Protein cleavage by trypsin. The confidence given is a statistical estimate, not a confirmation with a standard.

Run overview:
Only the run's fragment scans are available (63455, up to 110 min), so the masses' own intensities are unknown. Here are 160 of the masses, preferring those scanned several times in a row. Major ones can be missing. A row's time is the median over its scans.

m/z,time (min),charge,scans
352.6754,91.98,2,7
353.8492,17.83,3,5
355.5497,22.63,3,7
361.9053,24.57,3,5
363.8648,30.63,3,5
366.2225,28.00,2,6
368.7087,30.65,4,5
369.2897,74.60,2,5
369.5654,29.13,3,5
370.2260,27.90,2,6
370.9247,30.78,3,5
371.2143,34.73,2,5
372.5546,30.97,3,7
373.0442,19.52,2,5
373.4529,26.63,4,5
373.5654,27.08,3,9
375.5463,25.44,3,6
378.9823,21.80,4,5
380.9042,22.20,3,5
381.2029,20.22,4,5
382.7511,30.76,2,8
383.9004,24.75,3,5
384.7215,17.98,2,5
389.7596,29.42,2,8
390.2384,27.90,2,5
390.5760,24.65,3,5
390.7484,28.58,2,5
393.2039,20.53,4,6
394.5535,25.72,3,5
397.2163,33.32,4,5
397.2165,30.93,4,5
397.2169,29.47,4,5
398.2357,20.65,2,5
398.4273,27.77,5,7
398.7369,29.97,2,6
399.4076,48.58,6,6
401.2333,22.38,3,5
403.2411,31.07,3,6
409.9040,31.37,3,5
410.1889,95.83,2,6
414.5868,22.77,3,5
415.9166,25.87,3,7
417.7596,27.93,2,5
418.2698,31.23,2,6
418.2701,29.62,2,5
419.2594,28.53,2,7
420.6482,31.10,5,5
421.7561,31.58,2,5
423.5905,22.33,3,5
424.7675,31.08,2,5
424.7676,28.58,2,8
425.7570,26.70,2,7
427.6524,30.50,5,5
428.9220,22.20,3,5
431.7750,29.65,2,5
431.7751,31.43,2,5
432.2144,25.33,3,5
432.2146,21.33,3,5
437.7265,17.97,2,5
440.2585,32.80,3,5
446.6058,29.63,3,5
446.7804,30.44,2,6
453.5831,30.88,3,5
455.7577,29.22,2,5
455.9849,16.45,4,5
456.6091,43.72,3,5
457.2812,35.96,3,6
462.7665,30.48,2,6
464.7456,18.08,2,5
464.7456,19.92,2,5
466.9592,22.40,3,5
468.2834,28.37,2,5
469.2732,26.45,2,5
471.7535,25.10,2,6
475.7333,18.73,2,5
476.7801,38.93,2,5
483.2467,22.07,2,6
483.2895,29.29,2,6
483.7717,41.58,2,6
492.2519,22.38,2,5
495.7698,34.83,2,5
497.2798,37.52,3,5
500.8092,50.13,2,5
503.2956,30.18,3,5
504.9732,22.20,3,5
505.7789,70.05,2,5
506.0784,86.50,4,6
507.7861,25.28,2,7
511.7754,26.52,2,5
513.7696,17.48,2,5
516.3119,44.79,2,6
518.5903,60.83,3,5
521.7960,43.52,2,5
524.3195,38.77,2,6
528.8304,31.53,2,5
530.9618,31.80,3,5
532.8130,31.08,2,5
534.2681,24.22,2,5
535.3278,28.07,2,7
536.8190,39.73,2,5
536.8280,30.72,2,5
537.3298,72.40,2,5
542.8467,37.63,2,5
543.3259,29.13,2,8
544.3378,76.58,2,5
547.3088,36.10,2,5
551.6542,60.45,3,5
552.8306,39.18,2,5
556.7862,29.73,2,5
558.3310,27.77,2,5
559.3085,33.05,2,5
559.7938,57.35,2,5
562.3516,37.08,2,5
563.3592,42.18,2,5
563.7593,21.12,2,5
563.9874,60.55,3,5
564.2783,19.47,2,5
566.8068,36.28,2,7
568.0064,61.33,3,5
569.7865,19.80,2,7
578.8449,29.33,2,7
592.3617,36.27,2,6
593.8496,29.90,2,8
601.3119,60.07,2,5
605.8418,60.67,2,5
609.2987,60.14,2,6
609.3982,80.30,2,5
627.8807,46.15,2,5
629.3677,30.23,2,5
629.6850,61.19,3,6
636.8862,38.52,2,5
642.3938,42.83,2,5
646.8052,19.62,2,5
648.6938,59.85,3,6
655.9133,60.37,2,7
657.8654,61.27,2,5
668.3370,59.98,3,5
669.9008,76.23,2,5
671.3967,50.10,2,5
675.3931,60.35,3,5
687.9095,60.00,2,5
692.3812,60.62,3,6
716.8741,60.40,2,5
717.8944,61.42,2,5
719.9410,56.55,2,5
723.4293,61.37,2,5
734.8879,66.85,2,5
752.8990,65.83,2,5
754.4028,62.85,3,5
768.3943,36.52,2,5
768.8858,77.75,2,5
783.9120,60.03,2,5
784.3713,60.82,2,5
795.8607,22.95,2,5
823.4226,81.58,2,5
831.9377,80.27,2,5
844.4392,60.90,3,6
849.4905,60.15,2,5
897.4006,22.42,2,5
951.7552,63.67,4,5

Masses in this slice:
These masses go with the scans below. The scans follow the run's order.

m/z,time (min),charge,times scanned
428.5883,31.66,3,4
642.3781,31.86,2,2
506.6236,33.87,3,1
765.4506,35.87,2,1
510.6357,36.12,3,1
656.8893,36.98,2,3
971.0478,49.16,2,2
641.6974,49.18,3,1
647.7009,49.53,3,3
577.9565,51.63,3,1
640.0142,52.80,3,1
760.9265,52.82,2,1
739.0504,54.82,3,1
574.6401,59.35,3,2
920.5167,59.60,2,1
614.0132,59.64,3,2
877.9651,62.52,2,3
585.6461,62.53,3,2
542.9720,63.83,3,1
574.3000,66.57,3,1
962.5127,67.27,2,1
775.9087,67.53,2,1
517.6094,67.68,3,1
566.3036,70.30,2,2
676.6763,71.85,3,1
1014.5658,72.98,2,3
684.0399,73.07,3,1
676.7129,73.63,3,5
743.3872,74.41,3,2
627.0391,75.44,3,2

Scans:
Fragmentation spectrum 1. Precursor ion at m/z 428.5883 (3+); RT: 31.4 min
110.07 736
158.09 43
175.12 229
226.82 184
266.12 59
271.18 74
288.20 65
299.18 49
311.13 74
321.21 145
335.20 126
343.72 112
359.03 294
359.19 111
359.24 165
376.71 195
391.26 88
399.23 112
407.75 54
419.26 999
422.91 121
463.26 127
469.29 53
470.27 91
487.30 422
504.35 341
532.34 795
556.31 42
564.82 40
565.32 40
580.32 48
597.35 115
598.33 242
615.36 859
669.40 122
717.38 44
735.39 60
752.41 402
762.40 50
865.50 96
Top candidate: (tmtpro)-NIHQQALR (confidence 0.99)
Annotation:
* 419.26 = b(1)
* 615.36 = y(5)
* 532.34 = b(2)
* 110.07 = Imm-H
* 487.30 = y(4)
* 752.41 = y(6)
* 504.35 = a(2)
* 598.33 = y(5)-NH3
* 175.12 = y(1)
* 376.71 = y(6)++
* 359.24 = y(3)
* 463.26 = b(5)++
* 335.20 = b(3)++
* 669.40 = b(3)
* 422.91 = p-NH3+++
* 399.23 = b(4)++
* 865.50 = y(7)
* 470.27 = y(4)-NH3
* 391.26 = a(1)
* 271.18 = y(2)-NH3
* 288.20 = y(2)
* 735.39 = y(6)-NH3
* 266.12 = internal HQ
* 469.29 = y(4)-H2O
* 158.09 = y(1)-NH3

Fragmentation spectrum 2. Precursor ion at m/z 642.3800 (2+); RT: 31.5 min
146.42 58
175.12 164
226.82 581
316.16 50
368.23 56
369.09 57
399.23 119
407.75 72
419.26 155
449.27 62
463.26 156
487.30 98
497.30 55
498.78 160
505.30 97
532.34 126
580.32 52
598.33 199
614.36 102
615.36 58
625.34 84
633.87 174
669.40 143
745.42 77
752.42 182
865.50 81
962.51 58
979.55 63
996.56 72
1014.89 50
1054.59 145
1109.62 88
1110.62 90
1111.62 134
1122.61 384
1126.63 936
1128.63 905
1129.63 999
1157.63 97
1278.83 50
Same neutral mass as scan 1, at another charge and at about the same time. The peaks in common include scan 1's b(3), b(4)++, b(5)++, y(1), y(4), y(5), y(6) and y(7).
Top candidate: (tmtpro)-NIHQQALR (confidence 0.99)
Annotation:
* 598.33 = y(5)-NH3
* 752.42 = y(6)
* 633.87 = p-NH3++
* 175.12 = y(1)
* 498.78 = b(6)++
* 463.26 = b(5)++
* 419.26 = b(1)
* 669.40 = b(3)
* 532.34 = b(2)
* 399.23 = b(4)++
* 487.30 = y(4)
* 865.50 = y(7)
* 996.56 = b(6)
* 615.36 = y(5)

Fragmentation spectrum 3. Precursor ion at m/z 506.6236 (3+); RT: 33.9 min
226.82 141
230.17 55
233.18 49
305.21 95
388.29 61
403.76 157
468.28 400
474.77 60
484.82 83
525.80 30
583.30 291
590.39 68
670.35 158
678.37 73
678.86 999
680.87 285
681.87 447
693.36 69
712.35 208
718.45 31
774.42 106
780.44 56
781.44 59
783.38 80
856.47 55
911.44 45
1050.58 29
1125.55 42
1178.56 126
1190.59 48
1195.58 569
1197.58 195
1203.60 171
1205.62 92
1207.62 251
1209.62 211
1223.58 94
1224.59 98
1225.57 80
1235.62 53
Top candidate: (tmtpro)-YDEAQK(tmtpro)R (confidence 0.95)
Annotation:
* 468.28 = b(1)
* 583.30 = b(2)
* 712.35 = b(3)
* 403.76 = y(4)++
* 305.21 = cleaved tag
* 783.38 = b(4)
* 590.39 = y(2)-NH3
* 911.44 = b(5)
* 718.45 = y(3)-NH3
* 525.80 = y(6)++
* 1050.58 = y(6)

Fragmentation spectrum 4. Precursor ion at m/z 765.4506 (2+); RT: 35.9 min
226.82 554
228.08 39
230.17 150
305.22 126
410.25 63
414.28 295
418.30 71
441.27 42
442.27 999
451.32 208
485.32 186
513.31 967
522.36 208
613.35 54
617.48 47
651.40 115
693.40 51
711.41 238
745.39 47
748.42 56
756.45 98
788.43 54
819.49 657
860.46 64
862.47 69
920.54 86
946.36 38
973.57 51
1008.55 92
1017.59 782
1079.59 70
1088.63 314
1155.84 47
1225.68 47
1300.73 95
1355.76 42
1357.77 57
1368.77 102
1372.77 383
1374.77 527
Top candidate: (tmtpro)-HAPTPAEAK(tmtpro) (confidence 0.99)
Annotation:
* 442.27 = b(1)
* 513.31 = b(2)
* 1017.59 = y(7)
* 819.49 = y(5)
* 1088.63 = y(8)
* 414.28 = a(1)
* 711.41 = b(4)
* 451.32 = y(1)
* 522.36 = y(2)
* 485.32 = a(2)
* 305.22 = cleaved tag
* 651.40 = y(3)
* 756.45 = p-H2O++
* 1008.55 = b(7)
* 920.54 = y(6)
* 1079.59 = b(8)
* 410.25 = y(5)++
* 693.40 = b(4)-H2O

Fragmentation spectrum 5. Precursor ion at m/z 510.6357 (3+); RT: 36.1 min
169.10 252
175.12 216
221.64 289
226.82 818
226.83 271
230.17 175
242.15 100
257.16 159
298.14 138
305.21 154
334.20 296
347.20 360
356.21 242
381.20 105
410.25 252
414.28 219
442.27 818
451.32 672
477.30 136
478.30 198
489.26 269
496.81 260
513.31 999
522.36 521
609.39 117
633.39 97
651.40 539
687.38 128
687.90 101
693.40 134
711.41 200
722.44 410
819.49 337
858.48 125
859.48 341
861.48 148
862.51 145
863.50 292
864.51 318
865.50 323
The same neutral mass as scan 4, at another charge and at about the same time. The peaks in common include scan 4's b(1), b(2), b(4), y(1), y(2), y(3), y(5) and y(5)++.
Top candidate: (tmtpro)-HAPTPAEAK(tmtpro) (confidence 0.99)
Annotation:
* 513.31 = b(2)
* 442.27 = b(1)
* 451.32 = y(1)
* 651.40 = y(3)
* 522.36 = y(2)
* 722.44 = y(4)
* 347.20 = b(4)-H2O++
* 819.49 = y(5)
* 221.64 = b(1)++
* 410.25 = y(5)++
* 169.10 = internal AP
* 356.21 = b(4)++
* 414.28 = a(1)
* 711.41 = b(4)
* 257.16 = b(2)++
* 305.21 = cleaved tag
* 861.48 = b(6)-H2O
* 298.14 = internal PAE
* 693.40 = b(4)-H2O
* 633.39 = y(3)-H2O

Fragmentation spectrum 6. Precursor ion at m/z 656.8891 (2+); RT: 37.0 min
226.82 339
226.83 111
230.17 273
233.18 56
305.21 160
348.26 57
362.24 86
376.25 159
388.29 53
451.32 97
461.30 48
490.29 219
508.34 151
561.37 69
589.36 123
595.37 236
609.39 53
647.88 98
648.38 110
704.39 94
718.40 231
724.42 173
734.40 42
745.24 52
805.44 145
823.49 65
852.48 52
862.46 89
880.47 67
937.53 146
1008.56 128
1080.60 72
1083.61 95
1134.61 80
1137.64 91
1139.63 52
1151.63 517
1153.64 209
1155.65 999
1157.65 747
Top candidate: (tmtpro)-ANVESGK(tmtpro) (confidence 0.99)
Annotation:
* 595.37 = y(3)
* 718.40 = b(4)
* 490.29 = b(2)
* 724.42 = y(4)
* 305.21 = cleaved tag
* 376.25 = b(1)
* 508.34 = y(2)
* 937.53 = y(6)
* 805.44 = b(5)
* 589.36 = b(3)
* 648.38 = p-NH3++
* 647.88 = p-H2O++
* 451.32 = y(1)
* 862.46 = b(6)
* 561.37 = a(3)
* 823.49 = y(5)
* 348.26 = a(1)

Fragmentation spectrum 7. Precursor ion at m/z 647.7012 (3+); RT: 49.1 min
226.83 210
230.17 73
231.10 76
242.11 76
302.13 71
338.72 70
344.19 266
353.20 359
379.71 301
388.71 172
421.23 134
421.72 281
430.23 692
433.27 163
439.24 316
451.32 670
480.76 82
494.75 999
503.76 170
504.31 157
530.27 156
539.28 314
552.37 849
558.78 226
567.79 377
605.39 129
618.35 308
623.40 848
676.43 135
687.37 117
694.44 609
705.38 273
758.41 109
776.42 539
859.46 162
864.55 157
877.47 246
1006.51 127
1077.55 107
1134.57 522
Top candidate: (tmtpro)-QANSATEAGLAATK(tmtpro) (confidence 0.99)
Annotation:
* 552.37 = y(2)
* 623.40 = y(3)
* 451.32 = y(1)
* 694.44 = y(4)
* 776.42 = b(5)
* 1134.57 = b(9)
* 618.35 = b(3)
* 705.38 = b(4)
* 877.47 = b(6)
* 433.27 = b(1)
* 859.46 = b(6)-H2O
* 504.31 = b(2)
* 864.55 = y(6)
* 676.43 = y(4)-H2O
* 605.39 = y(3)-H2O
* 1006.51 = b(7)
* 687.37 = b(4)-H2O
* 758.41 = b(5)-H2O
* 1077.55 = b(8)
* 231.10 = internal TE
* 302.13 = internal ATE
* 338.72 = y(4)-H2O++

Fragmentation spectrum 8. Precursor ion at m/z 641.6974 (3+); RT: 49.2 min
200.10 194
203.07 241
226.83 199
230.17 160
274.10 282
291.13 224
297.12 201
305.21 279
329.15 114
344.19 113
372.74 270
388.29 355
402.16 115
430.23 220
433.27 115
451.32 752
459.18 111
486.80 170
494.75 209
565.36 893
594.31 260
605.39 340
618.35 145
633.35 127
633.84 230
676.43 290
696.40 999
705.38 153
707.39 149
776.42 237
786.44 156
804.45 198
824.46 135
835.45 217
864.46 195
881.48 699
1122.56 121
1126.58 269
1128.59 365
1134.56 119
Compared with scan 7, this peptide measures about 18.01 Da lighter. The peaks in common include that scan's b(1), b(3), b(4), b(5), b(9) and y(1). Shifted by that mass: scan 7's y(3) to 605.39, y(4) to 676.43.
Top candidate: (tmtpro)-QANSATEAGLAAT(-h2o)K(tmtpro) (confidence 0.85) or none of these (confidence 0.15)
Annotation:
* 451.32 = y(1)
* 605.39 = y(3)
* 676.43 = y(4)
* 305.21 = cleaved tag
* 776.42 = b(5)
* 705.38 = b(4)
* 618.35 = b(3)
* 1134.56 = b(9)
* 433.27 = b(1)

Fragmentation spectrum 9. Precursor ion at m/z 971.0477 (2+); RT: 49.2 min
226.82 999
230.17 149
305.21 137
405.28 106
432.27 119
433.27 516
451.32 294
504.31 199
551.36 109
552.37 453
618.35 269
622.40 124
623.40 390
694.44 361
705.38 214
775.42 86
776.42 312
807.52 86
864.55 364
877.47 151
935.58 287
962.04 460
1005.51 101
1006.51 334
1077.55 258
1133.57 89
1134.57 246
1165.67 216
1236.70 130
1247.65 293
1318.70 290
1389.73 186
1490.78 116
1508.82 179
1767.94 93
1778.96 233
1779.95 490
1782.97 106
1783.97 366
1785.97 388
The same neutral mass as scan 7, at another charge and at about the same time. Shared peaks include that scan's b(7), b(8), b(9), y(1), y(2), y(3), y(4) and y(6).
Top candidate: (tmtpro)-QANSATEAGLAATK(tmtpro) (confidence 0.99)
Annotation:
* 433.27 = b(1)
* 962.04 = p-H2O++
* 552.37 = y(2)
* 623.40 = y(3)
* 864.55 = y(6)
* 694.44 = y(4)
* 1006.51 = b(7)
* 776.42 = b(5)
* 451.32 = y(1)
* 1247.65 = b(10)
* 1318.70 = b(11)
* 935.58 = y(7)
* 618.35 = b(3)
* 1077.55 = b(8)
* 1134.57 = b(9)
* 1165.67 = y(9)
* 705.38 = b(4)
* 504.31 = b(2)
* 1389.73 = b(12)
* 1508.82 = y(13)
* 877.47 = b(6)
* 305.21 = cleaved tag
* 1236.70 = y(10)
* 1490.78 = b(13)
* 405.28 = a(1)
* 807.52 = y(5)

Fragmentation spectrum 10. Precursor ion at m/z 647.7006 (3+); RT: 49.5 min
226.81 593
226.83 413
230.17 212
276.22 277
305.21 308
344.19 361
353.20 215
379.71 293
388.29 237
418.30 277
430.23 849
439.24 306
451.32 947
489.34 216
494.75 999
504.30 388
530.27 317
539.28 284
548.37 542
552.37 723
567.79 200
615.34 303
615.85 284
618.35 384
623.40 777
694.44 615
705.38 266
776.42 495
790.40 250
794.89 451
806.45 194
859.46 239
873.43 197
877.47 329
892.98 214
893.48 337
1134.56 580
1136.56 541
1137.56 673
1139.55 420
The same neutral mass as scan 9, at another charge and at about the same time. Shared peaks include that scan's b(4), b(5), b(6), b(9), y(1), y(2), y(3) and y(4).
Top candidate: (tmtpro)-QANSATEAGLAATK(tmtpro) (confidence 0.99)
Annotation:
* 451.32 = y(1)
* 623.40 = y(3)
* 552.37 = y(2)
* 694.44 = y(4)
* 1134.56 = b(9)
* 776.42 = b(5)
* 618.35 = b(3)
* 877.47 = b(6)
* 305.21 = cleaved tag
* 705.38 = b(4)
* 859.46 = b(6)-H2O

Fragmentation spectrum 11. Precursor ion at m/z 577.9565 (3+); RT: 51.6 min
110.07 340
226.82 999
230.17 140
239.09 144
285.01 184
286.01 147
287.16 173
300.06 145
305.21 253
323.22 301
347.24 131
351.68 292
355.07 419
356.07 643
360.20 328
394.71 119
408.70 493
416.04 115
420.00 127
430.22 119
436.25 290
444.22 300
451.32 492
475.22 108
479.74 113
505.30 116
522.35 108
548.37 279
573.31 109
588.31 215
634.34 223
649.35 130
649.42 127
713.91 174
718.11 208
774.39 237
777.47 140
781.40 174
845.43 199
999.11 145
Top candidate: (tmtpro)-MHENAAWLDGQR (confidence 0.99)
Annotation:
* 408.70 = b(4)++
* 110.07 = Imm-H
* 360.20 = y(3)
* 444.22 = b(5)++
* 351.68 = b(3)++
* 436.25 = b(1)
* 305.21 = cleaved tag
* 774.39 = y(6)
* 588.31 = y(5)
* 845.43 = y(7)
* 287.16 = b(2)++
* 479.74 = b(6)++
* 573.31 = b(2)
* 475.22 = y(4)

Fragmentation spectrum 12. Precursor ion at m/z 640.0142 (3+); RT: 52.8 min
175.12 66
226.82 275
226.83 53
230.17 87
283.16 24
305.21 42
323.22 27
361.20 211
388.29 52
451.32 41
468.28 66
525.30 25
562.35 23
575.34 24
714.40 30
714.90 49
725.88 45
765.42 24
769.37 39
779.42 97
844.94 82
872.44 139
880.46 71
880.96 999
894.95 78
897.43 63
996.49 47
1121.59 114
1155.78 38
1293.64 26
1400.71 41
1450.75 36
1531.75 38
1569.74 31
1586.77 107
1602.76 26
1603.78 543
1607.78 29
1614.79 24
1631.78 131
Top candidate: (tmtpro)-YGDEQVK(tmtpro)Q(deam)WR (confidence 0.99)
Annotation:
* 361.20 = y(2)
* 779.42 = b(8)++
* 175.12 = y(1)
* 468.28 = b(1)
* 897.43 = b(5)
* 714.90 = b(7)++
* 996.49 = b(6)
* 725.88 = y(9)++
* 305.21 = cleaved tag
* 769.37 = b(4)
* 1450.75 = y(9)
* 525.30 = b(2)
* 575.34 = y(6)++

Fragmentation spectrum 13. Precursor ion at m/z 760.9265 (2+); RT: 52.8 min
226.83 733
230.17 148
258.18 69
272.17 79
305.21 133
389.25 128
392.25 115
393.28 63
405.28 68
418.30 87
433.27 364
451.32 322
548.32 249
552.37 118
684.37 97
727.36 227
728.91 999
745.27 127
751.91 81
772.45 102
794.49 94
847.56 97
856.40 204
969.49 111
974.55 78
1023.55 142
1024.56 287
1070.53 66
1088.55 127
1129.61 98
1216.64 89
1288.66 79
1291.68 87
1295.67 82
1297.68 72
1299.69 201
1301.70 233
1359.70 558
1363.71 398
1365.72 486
Top candidate: (tmtpro)-SGYDELTK(tmtpro) (confidence 0.99)
Annotation:
* 451.32 = y(1)
* 727.36 = b(4)
* 856.40 = b(5)
* 305.21 = cleaved tag
* 552.37 = y(2)
* 392.25 = b(1)
* 969.49 = b(6)
* 1129.61 = y(7)
* 794.49 = y(4)
* 751.91 = p-H2O++
* 1070.53 = b(7)

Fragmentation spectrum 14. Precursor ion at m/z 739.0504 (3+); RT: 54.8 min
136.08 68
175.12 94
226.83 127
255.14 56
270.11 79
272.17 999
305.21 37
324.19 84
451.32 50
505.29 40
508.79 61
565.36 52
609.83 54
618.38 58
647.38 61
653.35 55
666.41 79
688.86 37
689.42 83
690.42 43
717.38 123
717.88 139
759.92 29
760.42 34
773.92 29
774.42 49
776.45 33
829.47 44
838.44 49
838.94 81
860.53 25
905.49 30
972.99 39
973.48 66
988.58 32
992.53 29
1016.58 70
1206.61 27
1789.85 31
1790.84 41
Top candidate: (tmtpro)-AELASESGSSYYTNK(tmtpro) (confidence 0.99)
Annotation:
* 689.42 = b(4)
* 666.41 = y(3)
* 136.08 = Imm-Y
* 618.38 = b(3)
* 565.36 = y(2)
* 451.32 = y(1)
* 829.47 = y(4)
* 505.29 = b(2)
* 305.21 = cleaved tag
* 776.45 = b(5)
* 905.49 = b(6)
* 992.53 = b(7)
* 1206.61 = y(8)-NH3

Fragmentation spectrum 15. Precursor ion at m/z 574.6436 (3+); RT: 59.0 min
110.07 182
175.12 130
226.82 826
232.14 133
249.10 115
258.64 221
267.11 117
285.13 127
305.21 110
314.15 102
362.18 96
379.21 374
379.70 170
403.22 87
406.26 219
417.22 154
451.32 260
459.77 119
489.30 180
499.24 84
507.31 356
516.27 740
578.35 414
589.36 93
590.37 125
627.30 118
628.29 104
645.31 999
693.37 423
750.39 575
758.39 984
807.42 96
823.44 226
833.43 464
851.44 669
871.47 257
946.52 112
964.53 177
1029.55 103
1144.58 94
Top candidate: (tmtpro)-TTADGTLIEHFGR (confidence 0.99)
Annotation:
* 645.31 = y(5)
* 758.39 = y(6)
* 516.27 = y(4)
* 851.44 = b(6)
* 750.39 = b(5)
* 833.43 = b(6)-H2O
* 693.37 = b(4)
* 578.35 = b(3)
* 379.21 = y(3)
* 507.31 = b(2)
* 871.47 = y(7)
* 823.44 = a(6)
* 258.64 = y(4)++
* 406.26 = b(1)
* 110.07 = Imm-H
* 489.30 = b(2)-H2O
* 964.53 = b(7)
* 379.70 = y(6)++
* 232.14 = y(2)
* 175.12 = y(1)
* 285.13 = internal HF
* 627.30 = y(5)-H2O
* 267.11 = internal EH
* 249.10 = internal EH-H2O
* 946.52 = b(7)-H2O
* 305.21 = cleaved tag
* 628.29 = y(5)-NH3
* 1029.55 = y(9)
* 314.15 = y(5)-H2O++
* 362.18 = y(3)-NH3
* 1144.58 = y(10)
* 499.24 = y(4)-NH3

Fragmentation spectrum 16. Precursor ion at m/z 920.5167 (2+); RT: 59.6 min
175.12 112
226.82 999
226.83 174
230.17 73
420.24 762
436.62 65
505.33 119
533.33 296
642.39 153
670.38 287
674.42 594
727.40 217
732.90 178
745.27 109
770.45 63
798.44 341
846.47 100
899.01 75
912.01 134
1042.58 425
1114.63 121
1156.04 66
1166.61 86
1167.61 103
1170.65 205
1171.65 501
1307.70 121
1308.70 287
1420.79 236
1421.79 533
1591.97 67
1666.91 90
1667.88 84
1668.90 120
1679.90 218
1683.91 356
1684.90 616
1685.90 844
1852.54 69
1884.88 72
Top candidate: (tmtpro)-DIHGAPVGDTLTLAR (confidence 0.99)
Annotation:
* 420.24 = b(1)
* 674.42 = y(6)
* 1042.58 = y(10)
* 798.44 = b(5)
* 533.33 = b(2)
* 670.38 = b(3)
* 1420.79 = y(14)
* 727.40 = b(4)
* 1170.65 = y(12)
* 642.39 = a(3)
* 1307.70 = y(13)
* 505.33 = a(2)
* 175.12 = y(1)
* 1167.61 = b(9) 13C
* 846.47 = y(8)
* 1166.61 = b(9)
* 770.45 = a(5)

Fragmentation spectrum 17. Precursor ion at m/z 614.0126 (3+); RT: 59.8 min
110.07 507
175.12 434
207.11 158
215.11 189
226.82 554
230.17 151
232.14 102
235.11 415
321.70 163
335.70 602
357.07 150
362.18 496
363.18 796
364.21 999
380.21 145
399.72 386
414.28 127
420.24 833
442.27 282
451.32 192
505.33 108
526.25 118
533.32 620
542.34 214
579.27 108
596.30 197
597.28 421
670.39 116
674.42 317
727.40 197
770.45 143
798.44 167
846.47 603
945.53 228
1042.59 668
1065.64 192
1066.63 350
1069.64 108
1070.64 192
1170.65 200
The same neutral mass as scan 16, at another charge and at about the same time. The peaks in common include that scan's b(3), b(4), b(5), y(1), y(6), y(8), y(10) and y(12).
Top candidate: (tmtpro)-DIHGAPVGDTLTLAR (confidence 0.99)
Annotation:
* 364.21 = b(4)++
* 420.24 = b(1)
* 1042.59 = y(10)
* 533.32 = b(2)
* 846.47 = y(8)
* 335.70 = b(3)++
* 110.07 = Imm-H
* 175.12 = y(1)
* 399.72 = b(5)++
* 674.42 = y(6)
* 442.27 = y(4)-H2O
* 945.53 = y(9)
* 1170.65 = y(12)
* 727.40 = b(4)
* 798.44 = b(5)
* 770.45 = a(5)
* 670.39 = b(3)
* 505.33 = a(2)

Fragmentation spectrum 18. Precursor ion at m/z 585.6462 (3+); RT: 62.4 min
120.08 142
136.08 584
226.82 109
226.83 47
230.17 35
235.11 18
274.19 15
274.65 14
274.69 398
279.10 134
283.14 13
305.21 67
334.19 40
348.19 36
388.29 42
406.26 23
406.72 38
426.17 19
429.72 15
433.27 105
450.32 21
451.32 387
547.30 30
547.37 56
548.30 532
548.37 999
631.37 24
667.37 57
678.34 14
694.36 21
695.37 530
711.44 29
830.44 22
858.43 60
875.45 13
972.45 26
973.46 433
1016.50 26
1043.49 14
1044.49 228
Top candidate: (tmtpro)-QDFYDAYPK(tmtpro) (confidence 0.99)
Annotation:
* 548.37 = y(2)
* 136.08 = Imm-Y
* 548.30 = b(2)
* 695.37 = b(3)
* 973.46 = b(5)
* 274.69 = y(2)++
* 451.32 = y(1)
* 1044.49 = b(6)
* 120.08 = Imm-F
* 279.10 = internal YD
* 433.27 = b(1)
* 305.21 = cleaved tag
* 858.43 = b(4)
* 667.37 = a(3)
* 711.44 = y(3)
* 1016.50 = a(6)
* 830.44 = a(4)
* 426.17 = internal DFY
* 235.11 = internal AY
* 678.34 = b(3)-NH3

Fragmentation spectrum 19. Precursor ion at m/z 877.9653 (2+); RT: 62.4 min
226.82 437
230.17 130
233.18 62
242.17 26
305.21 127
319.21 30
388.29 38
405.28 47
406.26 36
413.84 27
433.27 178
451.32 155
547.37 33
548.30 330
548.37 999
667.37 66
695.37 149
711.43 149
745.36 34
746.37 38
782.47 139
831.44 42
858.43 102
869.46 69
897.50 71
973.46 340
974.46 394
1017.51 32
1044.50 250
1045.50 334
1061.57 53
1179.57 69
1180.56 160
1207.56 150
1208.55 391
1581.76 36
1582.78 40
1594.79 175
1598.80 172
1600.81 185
The same neutral mass as scan 18, at another charge and at about the same time. Recurring here: that scan's b(2), b(3), b(4), b(5), b(6), y(1), y(2) and y(3).
Top candidate: (tmtpro)-QDFYDAYPK(tmtpro) (confidence 0.99)
Annotation:
* 548.37 = y(2)
* 974.46 = b(5) 13C
* 973.46 = b(5)
* 548.30 = b(2)
* 1044.50 = b(6)
* 433.27 = b(1)
* 451.32 = y(1)
* 1207.56 = b(7)
* 711.43 = y(3)
* 695.37 = b(3)
* 782.47 = y(4)
* 305.21 = cleaved tag
* 858.43 = b(4)
* 897.50 = y(5)
* 869.46 = p-NH3++
* 1179.57 = a(7)
* 667.37 = a(3)
* 405.28 = a(1)

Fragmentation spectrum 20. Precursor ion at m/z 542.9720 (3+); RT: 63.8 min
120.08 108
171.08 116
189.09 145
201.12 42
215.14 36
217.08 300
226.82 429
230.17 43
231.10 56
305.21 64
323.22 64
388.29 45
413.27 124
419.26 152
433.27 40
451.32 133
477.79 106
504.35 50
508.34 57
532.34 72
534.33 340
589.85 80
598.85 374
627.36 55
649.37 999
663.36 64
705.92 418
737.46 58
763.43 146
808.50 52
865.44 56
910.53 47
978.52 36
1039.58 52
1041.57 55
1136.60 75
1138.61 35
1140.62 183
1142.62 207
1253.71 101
Top candidate: TDITELEAFRK(tmtpro) (confidence 0.99)
Annotation:
* 649.37 = y(8)++
* 705.92 = y(9)++
* 598.85 = y(7)++
* 534.33 = y(6)++
* 217.08 = b(2)
* 763.43 = y(10)++
* 189.09 = a(2)
* 451.32 = y(1)
* 413.27 = y(4)++
* 120.08 = Imm-F
* 477.79 = y(5)++
* 589.85 = y(7)-H2O++
* 305.21 = cleaved tag
* 737.46 = y(3)-NH3
* 231.10 = internal TE
* 808.50 = y(4)-NH3
* 215.14 = internal IT

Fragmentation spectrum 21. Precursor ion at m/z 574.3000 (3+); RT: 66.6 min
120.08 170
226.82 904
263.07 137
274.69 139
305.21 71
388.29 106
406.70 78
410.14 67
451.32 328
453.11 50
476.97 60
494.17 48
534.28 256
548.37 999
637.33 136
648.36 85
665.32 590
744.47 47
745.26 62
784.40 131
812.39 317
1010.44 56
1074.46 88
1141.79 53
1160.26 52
Top candidate: (tmtpro)-DNMFM(ox)DVPK(tmtpro) (confidence 0.99)
Annotation:
* 548.37 = y(2)
* 665.32 = b(3)
* 451.32 = y(1)
* 812.39 = b(4)
* 534.28 = b(2)
* 120.08 = Imm-F
* 274.69 = y(2)++
* 263.07 = internal M(ox)D
* 637.33 = a(3)
* 784.40 = a(4)
* 1074.46 = b(6)
* 305.21 = cleaved tag
* 410.14 = internal FM(ox)D

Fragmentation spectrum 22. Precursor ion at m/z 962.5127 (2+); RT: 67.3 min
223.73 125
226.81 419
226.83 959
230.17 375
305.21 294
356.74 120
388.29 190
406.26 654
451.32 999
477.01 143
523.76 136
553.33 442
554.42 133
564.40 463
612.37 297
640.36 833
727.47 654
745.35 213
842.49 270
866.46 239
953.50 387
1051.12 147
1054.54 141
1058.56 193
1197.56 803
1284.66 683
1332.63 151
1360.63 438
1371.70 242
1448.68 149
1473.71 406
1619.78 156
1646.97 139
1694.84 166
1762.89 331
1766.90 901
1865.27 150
Top candidate: (tmtpro)-TFSPESEDYLK(tmtpro) (confidence 0.99)
Annotation:
* 451.32 = y(1)
* 640.36 = b(3)
* 1197.56 = b(8)
* 1284.66 = y(8)
* 406.26 = b(1)
* 727.47 = y(3)
* 564.40 = y(2)
* 553.33 = b(2)
* 1360.63 = b(9)
* 1473.71 = b(10)
* 953.50 = b(6)
* 612.37 = a(3)
* 305.21 = cleaved tag
* 842.49 = y(4)
* 1371.70 = y(9)
* 866.46 = b(5)
* 1058.56 = y(6)
* 1332.63 = a(9)

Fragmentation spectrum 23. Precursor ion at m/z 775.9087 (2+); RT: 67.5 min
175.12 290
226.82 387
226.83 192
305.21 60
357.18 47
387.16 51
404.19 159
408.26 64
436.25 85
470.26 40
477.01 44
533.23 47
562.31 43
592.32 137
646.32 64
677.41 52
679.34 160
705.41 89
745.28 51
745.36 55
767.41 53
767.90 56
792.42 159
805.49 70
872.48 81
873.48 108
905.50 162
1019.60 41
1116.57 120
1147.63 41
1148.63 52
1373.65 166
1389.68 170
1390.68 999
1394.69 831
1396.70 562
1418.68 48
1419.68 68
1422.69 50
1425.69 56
Top candidate: (tmtpro)-MNELLIENDR (confidence 0.65) or (tmtpro)-MNELLLENDR (confidence 0.35)
Annotation for the leading candidate:
* 175.12 = y(1)
* 905.50 = b(5)
* 679.34 = b(3)
* 404.19 = y(3)
* 792.42 = b(4)
* 436.25 = b(1)
* 872.48 = y(7)
* 408.26 = a(1)
* 646.32 = y(5)
* 305.21 = cleaved tag
* 1148.63 = b(7) 13C
* 387.16 = y(3)-NH3
* 357.18 = internal NEL
* 533.23 = y(4)
* 1147.63 = b(7)
* 470.26 = internal NELL

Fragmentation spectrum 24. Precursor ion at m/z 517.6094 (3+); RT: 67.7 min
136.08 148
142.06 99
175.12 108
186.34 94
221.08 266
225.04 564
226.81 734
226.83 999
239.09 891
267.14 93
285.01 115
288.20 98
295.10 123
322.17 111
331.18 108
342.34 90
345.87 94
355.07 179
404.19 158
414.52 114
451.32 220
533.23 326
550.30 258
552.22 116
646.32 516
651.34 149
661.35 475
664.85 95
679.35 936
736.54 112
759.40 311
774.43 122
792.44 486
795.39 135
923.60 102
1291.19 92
Top candidate: (tmtpro)-MNELLIENDR (confidence 0.65) or (tmtpro)-MNELLLENDR (confidence 0.35)
Annotation for the leading candidate:
* 679.35 = b(3)
* 646.32 = y(5)
* 533.23 = y(4)
* 759.40 = y(6)
* 550.30 = b(2)
* 404.19 = y(3)
* 651.34 = a(3)
* 175.12 = y(1)

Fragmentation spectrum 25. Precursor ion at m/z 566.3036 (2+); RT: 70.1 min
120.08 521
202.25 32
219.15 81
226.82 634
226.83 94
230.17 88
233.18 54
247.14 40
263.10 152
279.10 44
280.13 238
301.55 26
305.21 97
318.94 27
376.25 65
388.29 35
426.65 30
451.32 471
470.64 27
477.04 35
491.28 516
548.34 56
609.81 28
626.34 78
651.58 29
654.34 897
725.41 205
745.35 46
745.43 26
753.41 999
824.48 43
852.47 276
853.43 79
Top candidate: (tmtpro)-ADYVVFN (confidence 0.95)
Annotation:
* 753.41 = b(4)
* 654.34 = b(3)
* 120.08 = Imm-F
* 491.28 = b(2)
* 852.47 = b(5)
* 280.13 = y(2)
* 725.41 = a(4)
* 263.10 = y(2)-NH3
* 305.21 = cleaved tag
* 219.15 = internal VF-CO
* 626.34 = a(3)
* 376.25 = b(1)
* 279.10 = internal DY
* 824.48 = a(5)
* 247.14 = internal VF

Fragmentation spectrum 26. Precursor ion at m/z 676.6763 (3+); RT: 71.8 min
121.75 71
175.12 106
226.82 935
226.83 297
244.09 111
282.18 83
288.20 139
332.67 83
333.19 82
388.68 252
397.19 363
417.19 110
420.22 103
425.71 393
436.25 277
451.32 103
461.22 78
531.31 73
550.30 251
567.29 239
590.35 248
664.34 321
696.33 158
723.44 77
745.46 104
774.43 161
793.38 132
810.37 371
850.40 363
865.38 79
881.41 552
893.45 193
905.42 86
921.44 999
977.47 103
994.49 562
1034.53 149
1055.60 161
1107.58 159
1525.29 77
Top candidate: (tmtpro)-MNNEGAILANEFSASR (confidence 0.99)
Annotation:
* 921.44 = b(6)
* 994.49 = y(9)
* 881.41 = y(8)
* 810.37 = y(7)
* 850.40 = b(5)
* 664.34 = b(3)
* 436.25 = b(1)
* 550.30 = b(2)
* 567.29 = y(5)
* 893.45 = a(6)
* 1107.58 = y(10)
* 696.33 = y(6)
* 1034.53 = b(7)
* 793.38 = b(4)
* 244.09 = internal NE
* 175.12 = y(1)
* 420.22 = y(4)
* 977.47 = y(9)-NH3
* 333.19 = y(3)

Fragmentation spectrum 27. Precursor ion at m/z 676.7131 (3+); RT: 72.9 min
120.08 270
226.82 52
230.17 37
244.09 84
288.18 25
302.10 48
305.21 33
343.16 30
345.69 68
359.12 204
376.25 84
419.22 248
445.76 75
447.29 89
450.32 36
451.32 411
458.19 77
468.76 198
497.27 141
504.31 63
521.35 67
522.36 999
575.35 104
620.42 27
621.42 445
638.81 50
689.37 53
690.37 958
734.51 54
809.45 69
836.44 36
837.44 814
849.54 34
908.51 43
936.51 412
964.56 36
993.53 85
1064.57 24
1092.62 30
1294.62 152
Top candidate: (tmtpro)-AAGADFVGADDLVAK(tmtpro) (confidence 0.99)
Annotation:
* 522.36 = y(2)
* 690.37 = b(5)
* 837.44 = b(6)
* 621.42 = y(3)
* 936.51 = b(7)
* 451.32 = y(1)
* 120.08 = Imm-F
* 359.12 = internal GADD
* 1294.62 = b(11)
* 575.35 = b(4)
* 447.29 = b(2)
* 993.53 = b(8)
* 376.25 = b(1)
* 244.09 = internal GAD
* 809.45 = a(6)
* 504.31 = b(3)
* 734.51 = y(4)
* 302.10 = internal ADD
* 908.51 = a(7)
* 964.56 = y(6)
* 849.54 = y(5)
* 305.21 = cleaved tag
* 343.16 = internal VGAD
* 1092.62 = y(8)
* 1064.57 = b(9)

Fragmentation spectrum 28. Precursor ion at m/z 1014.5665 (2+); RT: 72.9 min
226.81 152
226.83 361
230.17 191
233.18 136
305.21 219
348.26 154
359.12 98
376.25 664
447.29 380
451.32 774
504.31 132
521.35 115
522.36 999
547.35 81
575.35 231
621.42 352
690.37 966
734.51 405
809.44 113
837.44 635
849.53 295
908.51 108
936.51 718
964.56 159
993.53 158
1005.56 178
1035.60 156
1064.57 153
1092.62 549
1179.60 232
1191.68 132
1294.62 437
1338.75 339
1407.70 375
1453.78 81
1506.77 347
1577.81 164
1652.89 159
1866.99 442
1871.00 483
Same neutral mass as scan 27, in a different charge state and at about the same time. The peaks in common include scan 27's b(11), y(1), y(2), y(3), y(4), y(5), y(6) and y(8).
Top candidate: (tmtpro)-AAGADFVGADDLVAK(tmtpro) (confidence 0.99)
Annotation:
* 522.36 = y(2)
* 690.37 = b(5)
* 451.32 = y(1)
* 936.51 = b(7)
* 376.25 = b(1)
* 837.44 = b(6)
* 1092.62 = y(8)
* 1294.62 = b(11)
* 734.51 = y(4)
* 447.29 = b(2)
* 1407.70 = b(12)
* 621.42 = y(3)
* 1506.77 = b(13)
* 1338.75 = y(10)
* 849.53 = y(5)
* 1179.60 = b(10)
* 575.35 = b(4)
* 305.21 = cleaved tag
* 1005.56 = p-H2O++
* 1577.81 = b(14)
* 1652.89 = y(14)
* 964.56 = y(6)
* 993.53 = b(8)
* 1035.60 = y(7)
* 348.26 = a(1)
* 1064.57 = b(9)
* 1191.68 = y(9)
* 504.31 = b(3)
* 809.44 = a(6)
* 908.51 = a(7)
* 359.12 = internal GADD
* 547.35 = a(4)
* 1453.78 = y(11)

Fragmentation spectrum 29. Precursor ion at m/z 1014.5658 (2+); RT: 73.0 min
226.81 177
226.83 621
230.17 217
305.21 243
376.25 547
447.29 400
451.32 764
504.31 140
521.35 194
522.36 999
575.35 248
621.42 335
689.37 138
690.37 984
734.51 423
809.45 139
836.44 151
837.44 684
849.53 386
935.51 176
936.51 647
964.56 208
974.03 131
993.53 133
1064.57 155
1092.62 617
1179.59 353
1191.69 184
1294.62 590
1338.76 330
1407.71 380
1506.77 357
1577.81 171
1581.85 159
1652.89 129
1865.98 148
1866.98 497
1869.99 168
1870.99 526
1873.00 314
Same neutral mass as scan 27, in a different charge state and at about the same time. The peaks in common include that scan's b(11), y(1), y(2), y(3), y(4), y(5), y(6) and y(8).
Top candidate: (tmtpro)-AAGADFVGADDLVAK(tmtpro) (confidence 0.99)
Annotation:
* 522.36 = y(2)
* 690.37 = b(5)
* 451.32 = y(1)
* 837.44 = b(6)
* 936.51 = b(7)
* 1092.62 = y(8)
* 1294.62 = b(11)
* 376.25 = b(1)
* 734.51 = y(4)
* 447.29 = b(2)
* 849.53 = y(5)
* 1407.71 = b(12)
* 1506.77 = b(13)
* 1179.59 = b(10)
* 621.42 = y(3)
* 1338.76 = y(10)
* 575.35 = b(4)
* 305.21 = cleaved tag
* 964.56 = y(6)
* 1191.69 = y(9)
* 1577.81 = b(14)
* 1581.85 = y(13)
* 1064.57 = b(9)
* 504.31 = b(3)
* 809.45 = a(6)
* 993.53 = b(8)
* 1652.89 = y(14)

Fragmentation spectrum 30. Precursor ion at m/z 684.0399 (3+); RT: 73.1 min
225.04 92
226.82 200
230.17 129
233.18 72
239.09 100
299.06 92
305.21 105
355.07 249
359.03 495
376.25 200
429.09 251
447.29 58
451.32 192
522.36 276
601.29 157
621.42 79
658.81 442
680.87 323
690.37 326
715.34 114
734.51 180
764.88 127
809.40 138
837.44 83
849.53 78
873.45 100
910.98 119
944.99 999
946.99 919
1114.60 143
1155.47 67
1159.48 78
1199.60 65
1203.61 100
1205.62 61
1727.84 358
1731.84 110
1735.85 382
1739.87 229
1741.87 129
Against scan 28, the neutral mass is about 21.98 Da heavier. Recurring here: scan 28's b(1), b(2), b(5), b(6), y(1), y(2), y(3) and y(4). Shifted by that mass: that scan's y(8) to 1114.60.
Top candidate: (tmtpro)-AAGADFVGADDLVAK(tmtpro) with a sodium ion in place of a proton (+21.982 Da); the site is not settled (confidence 0.85) or none of these (confidence 0.15)
Annotation:
* 690.37 = b(5)
* 680.87 = y(10)++
* 522.36 = y(2)
* 376.25 = b(1)
* 451.32 = y(1)
* 734.51 = y(4)
* 1114.60 = y(8)
* 305.21 = cleaved tag
* 837.44 = b(6)
* 621.42 = y(3)
* 447.29 = b(2)

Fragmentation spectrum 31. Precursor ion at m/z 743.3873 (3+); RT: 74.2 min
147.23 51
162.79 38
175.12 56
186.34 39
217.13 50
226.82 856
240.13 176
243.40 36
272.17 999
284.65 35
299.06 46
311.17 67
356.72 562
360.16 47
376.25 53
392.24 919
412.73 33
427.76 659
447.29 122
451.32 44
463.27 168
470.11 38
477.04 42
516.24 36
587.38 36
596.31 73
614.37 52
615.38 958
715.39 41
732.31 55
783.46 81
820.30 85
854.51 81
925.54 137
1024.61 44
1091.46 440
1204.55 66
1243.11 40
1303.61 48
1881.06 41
Top candidate: (tmtpro)-AAPAPAAAVIPFDTDEDPR (confidence 0.99)
Annotation:
* 272.17 = y(2)
* 615.38 = b(4)
* 1091.46 = y(9)
* 240.13 = internal APA
* 925.54 = b(8)
* 447.29 = b(2)
* 783.46 = b(6)
* 854.51 = b(7)
* 311.17 = internal APAA
* 1204.55 = y(10)
* 175.12 = y(1)
* 732.31 = y(6)
* 376.25 = b(1)
* 1303.61 = y(11)
* 360.16 = internal PFD
* 1024.61 = b(9)
* 587.38 = a(4)
* 516.24 = y(4)

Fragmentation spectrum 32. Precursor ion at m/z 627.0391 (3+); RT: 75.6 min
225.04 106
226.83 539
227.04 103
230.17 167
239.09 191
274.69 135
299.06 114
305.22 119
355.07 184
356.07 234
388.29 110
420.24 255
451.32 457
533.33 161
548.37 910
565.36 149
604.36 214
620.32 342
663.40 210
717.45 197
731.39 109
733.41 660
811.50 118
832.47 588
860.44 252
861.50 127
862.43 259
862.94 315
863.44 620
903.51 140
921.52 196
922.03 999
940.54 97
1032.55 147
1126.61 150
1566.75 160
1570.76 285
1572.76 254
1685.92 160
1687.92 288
Top candidate: (tmtpro)-GEELVITGIDPK(tmtpro) (confidence 0.99)
Annotation:
* 548.37 = y(2)
* 733.41 = b(4)
* 832.47 = b(5)
* 451.32 = y(1)
* 620.32 = b(3)
* 663.40 = y(3)
* 274.69 = y(2)++
* 305.22 = cleaved tag

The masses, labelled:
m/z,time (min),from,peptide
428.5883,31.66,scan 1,(tmtpro)-NIHQQALR
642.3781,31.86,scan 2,(tmtpro)-NIHQQALR
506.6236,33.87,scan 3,(tmtpro)-YDEAQK(tmtpro)R
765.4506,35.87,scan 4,(tmtpro)-HAPTPAEAK(tmtpro)
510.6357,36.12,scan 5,(tmtpro)-HAPTPAEAK(tmtpro)
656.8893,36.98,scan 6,(tmtpro)-ANVESGK(tmtpro)
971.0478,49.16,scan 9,(tmtpro)-QANSATEAGLAATK(tmtpro)
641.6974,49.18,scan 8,(tmtpro)-QANSATEAGLAAT(-h2o)K(tmtpro)
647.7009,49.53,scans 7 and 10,(tmtpro)-QANSATEAGLAATK(tmtpro)
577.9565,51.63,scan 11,(tmtpro)-MHENAAWLDGQR
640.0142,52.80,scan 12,(tmtpro)-YGDEQVK(tmtpro)Q(deam)WR
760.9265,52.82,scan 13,(tmtpro)-SGYDELTK(tmtpro)
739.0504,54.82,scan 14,(tmtpro)-AELASESGSSYYTNK(tmtpro)
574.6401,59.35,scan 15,(tmtpro)-TTADGTLIEHFGR
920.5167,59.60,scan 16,(tmtpro)-DIHGAPVGDTLTLAR
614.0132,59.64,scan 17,(tmtpro)-DIHGAPVGDTLTLAR
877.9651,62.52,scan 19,(tmtpro)-QDFYDAYPK(tmtpro)
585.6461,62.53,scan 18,(tmtpro)-QDFYDAYPK(tmtpro)
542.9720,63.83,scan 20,TDITELEAFRK(tmtpro)
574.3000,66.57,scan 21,(tmtpro)-DNMFM(ox)DVPK(tmtpro)
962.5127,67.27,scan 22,(tmtpro)-TFSPESEDYLK(tmtpro)
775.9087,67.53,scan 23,(tmtpro)-MNELLIENDR (I or L uncertain)
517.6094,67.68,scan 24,(tmtpro)-MNELLIENDR (I or L uncertain)
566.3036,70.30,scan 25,(tmtpro)-ADYVVFN
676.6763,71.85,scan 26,(tmtpro)-MNNEGAILANEFSASR
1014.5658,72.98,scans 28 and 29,(tmtpro)-AAGADFVGADDLVAK(tmtpro)
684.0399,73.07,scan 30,"(tmtpro)-AAGADFVGADDLVAK(tmtpro) plus a sodium ion in place of a proton (+21.982 Da), site not determined"
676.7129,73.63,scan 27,(tmtpro)-AAGADFVGADDLVAK(tmtpro)
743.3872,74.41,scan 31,(tmtpro)-AAPAPAAAVIPFDTDEDPR
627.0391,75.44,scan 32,(tmtpro)-GEELVITGIDPK(tmtpro)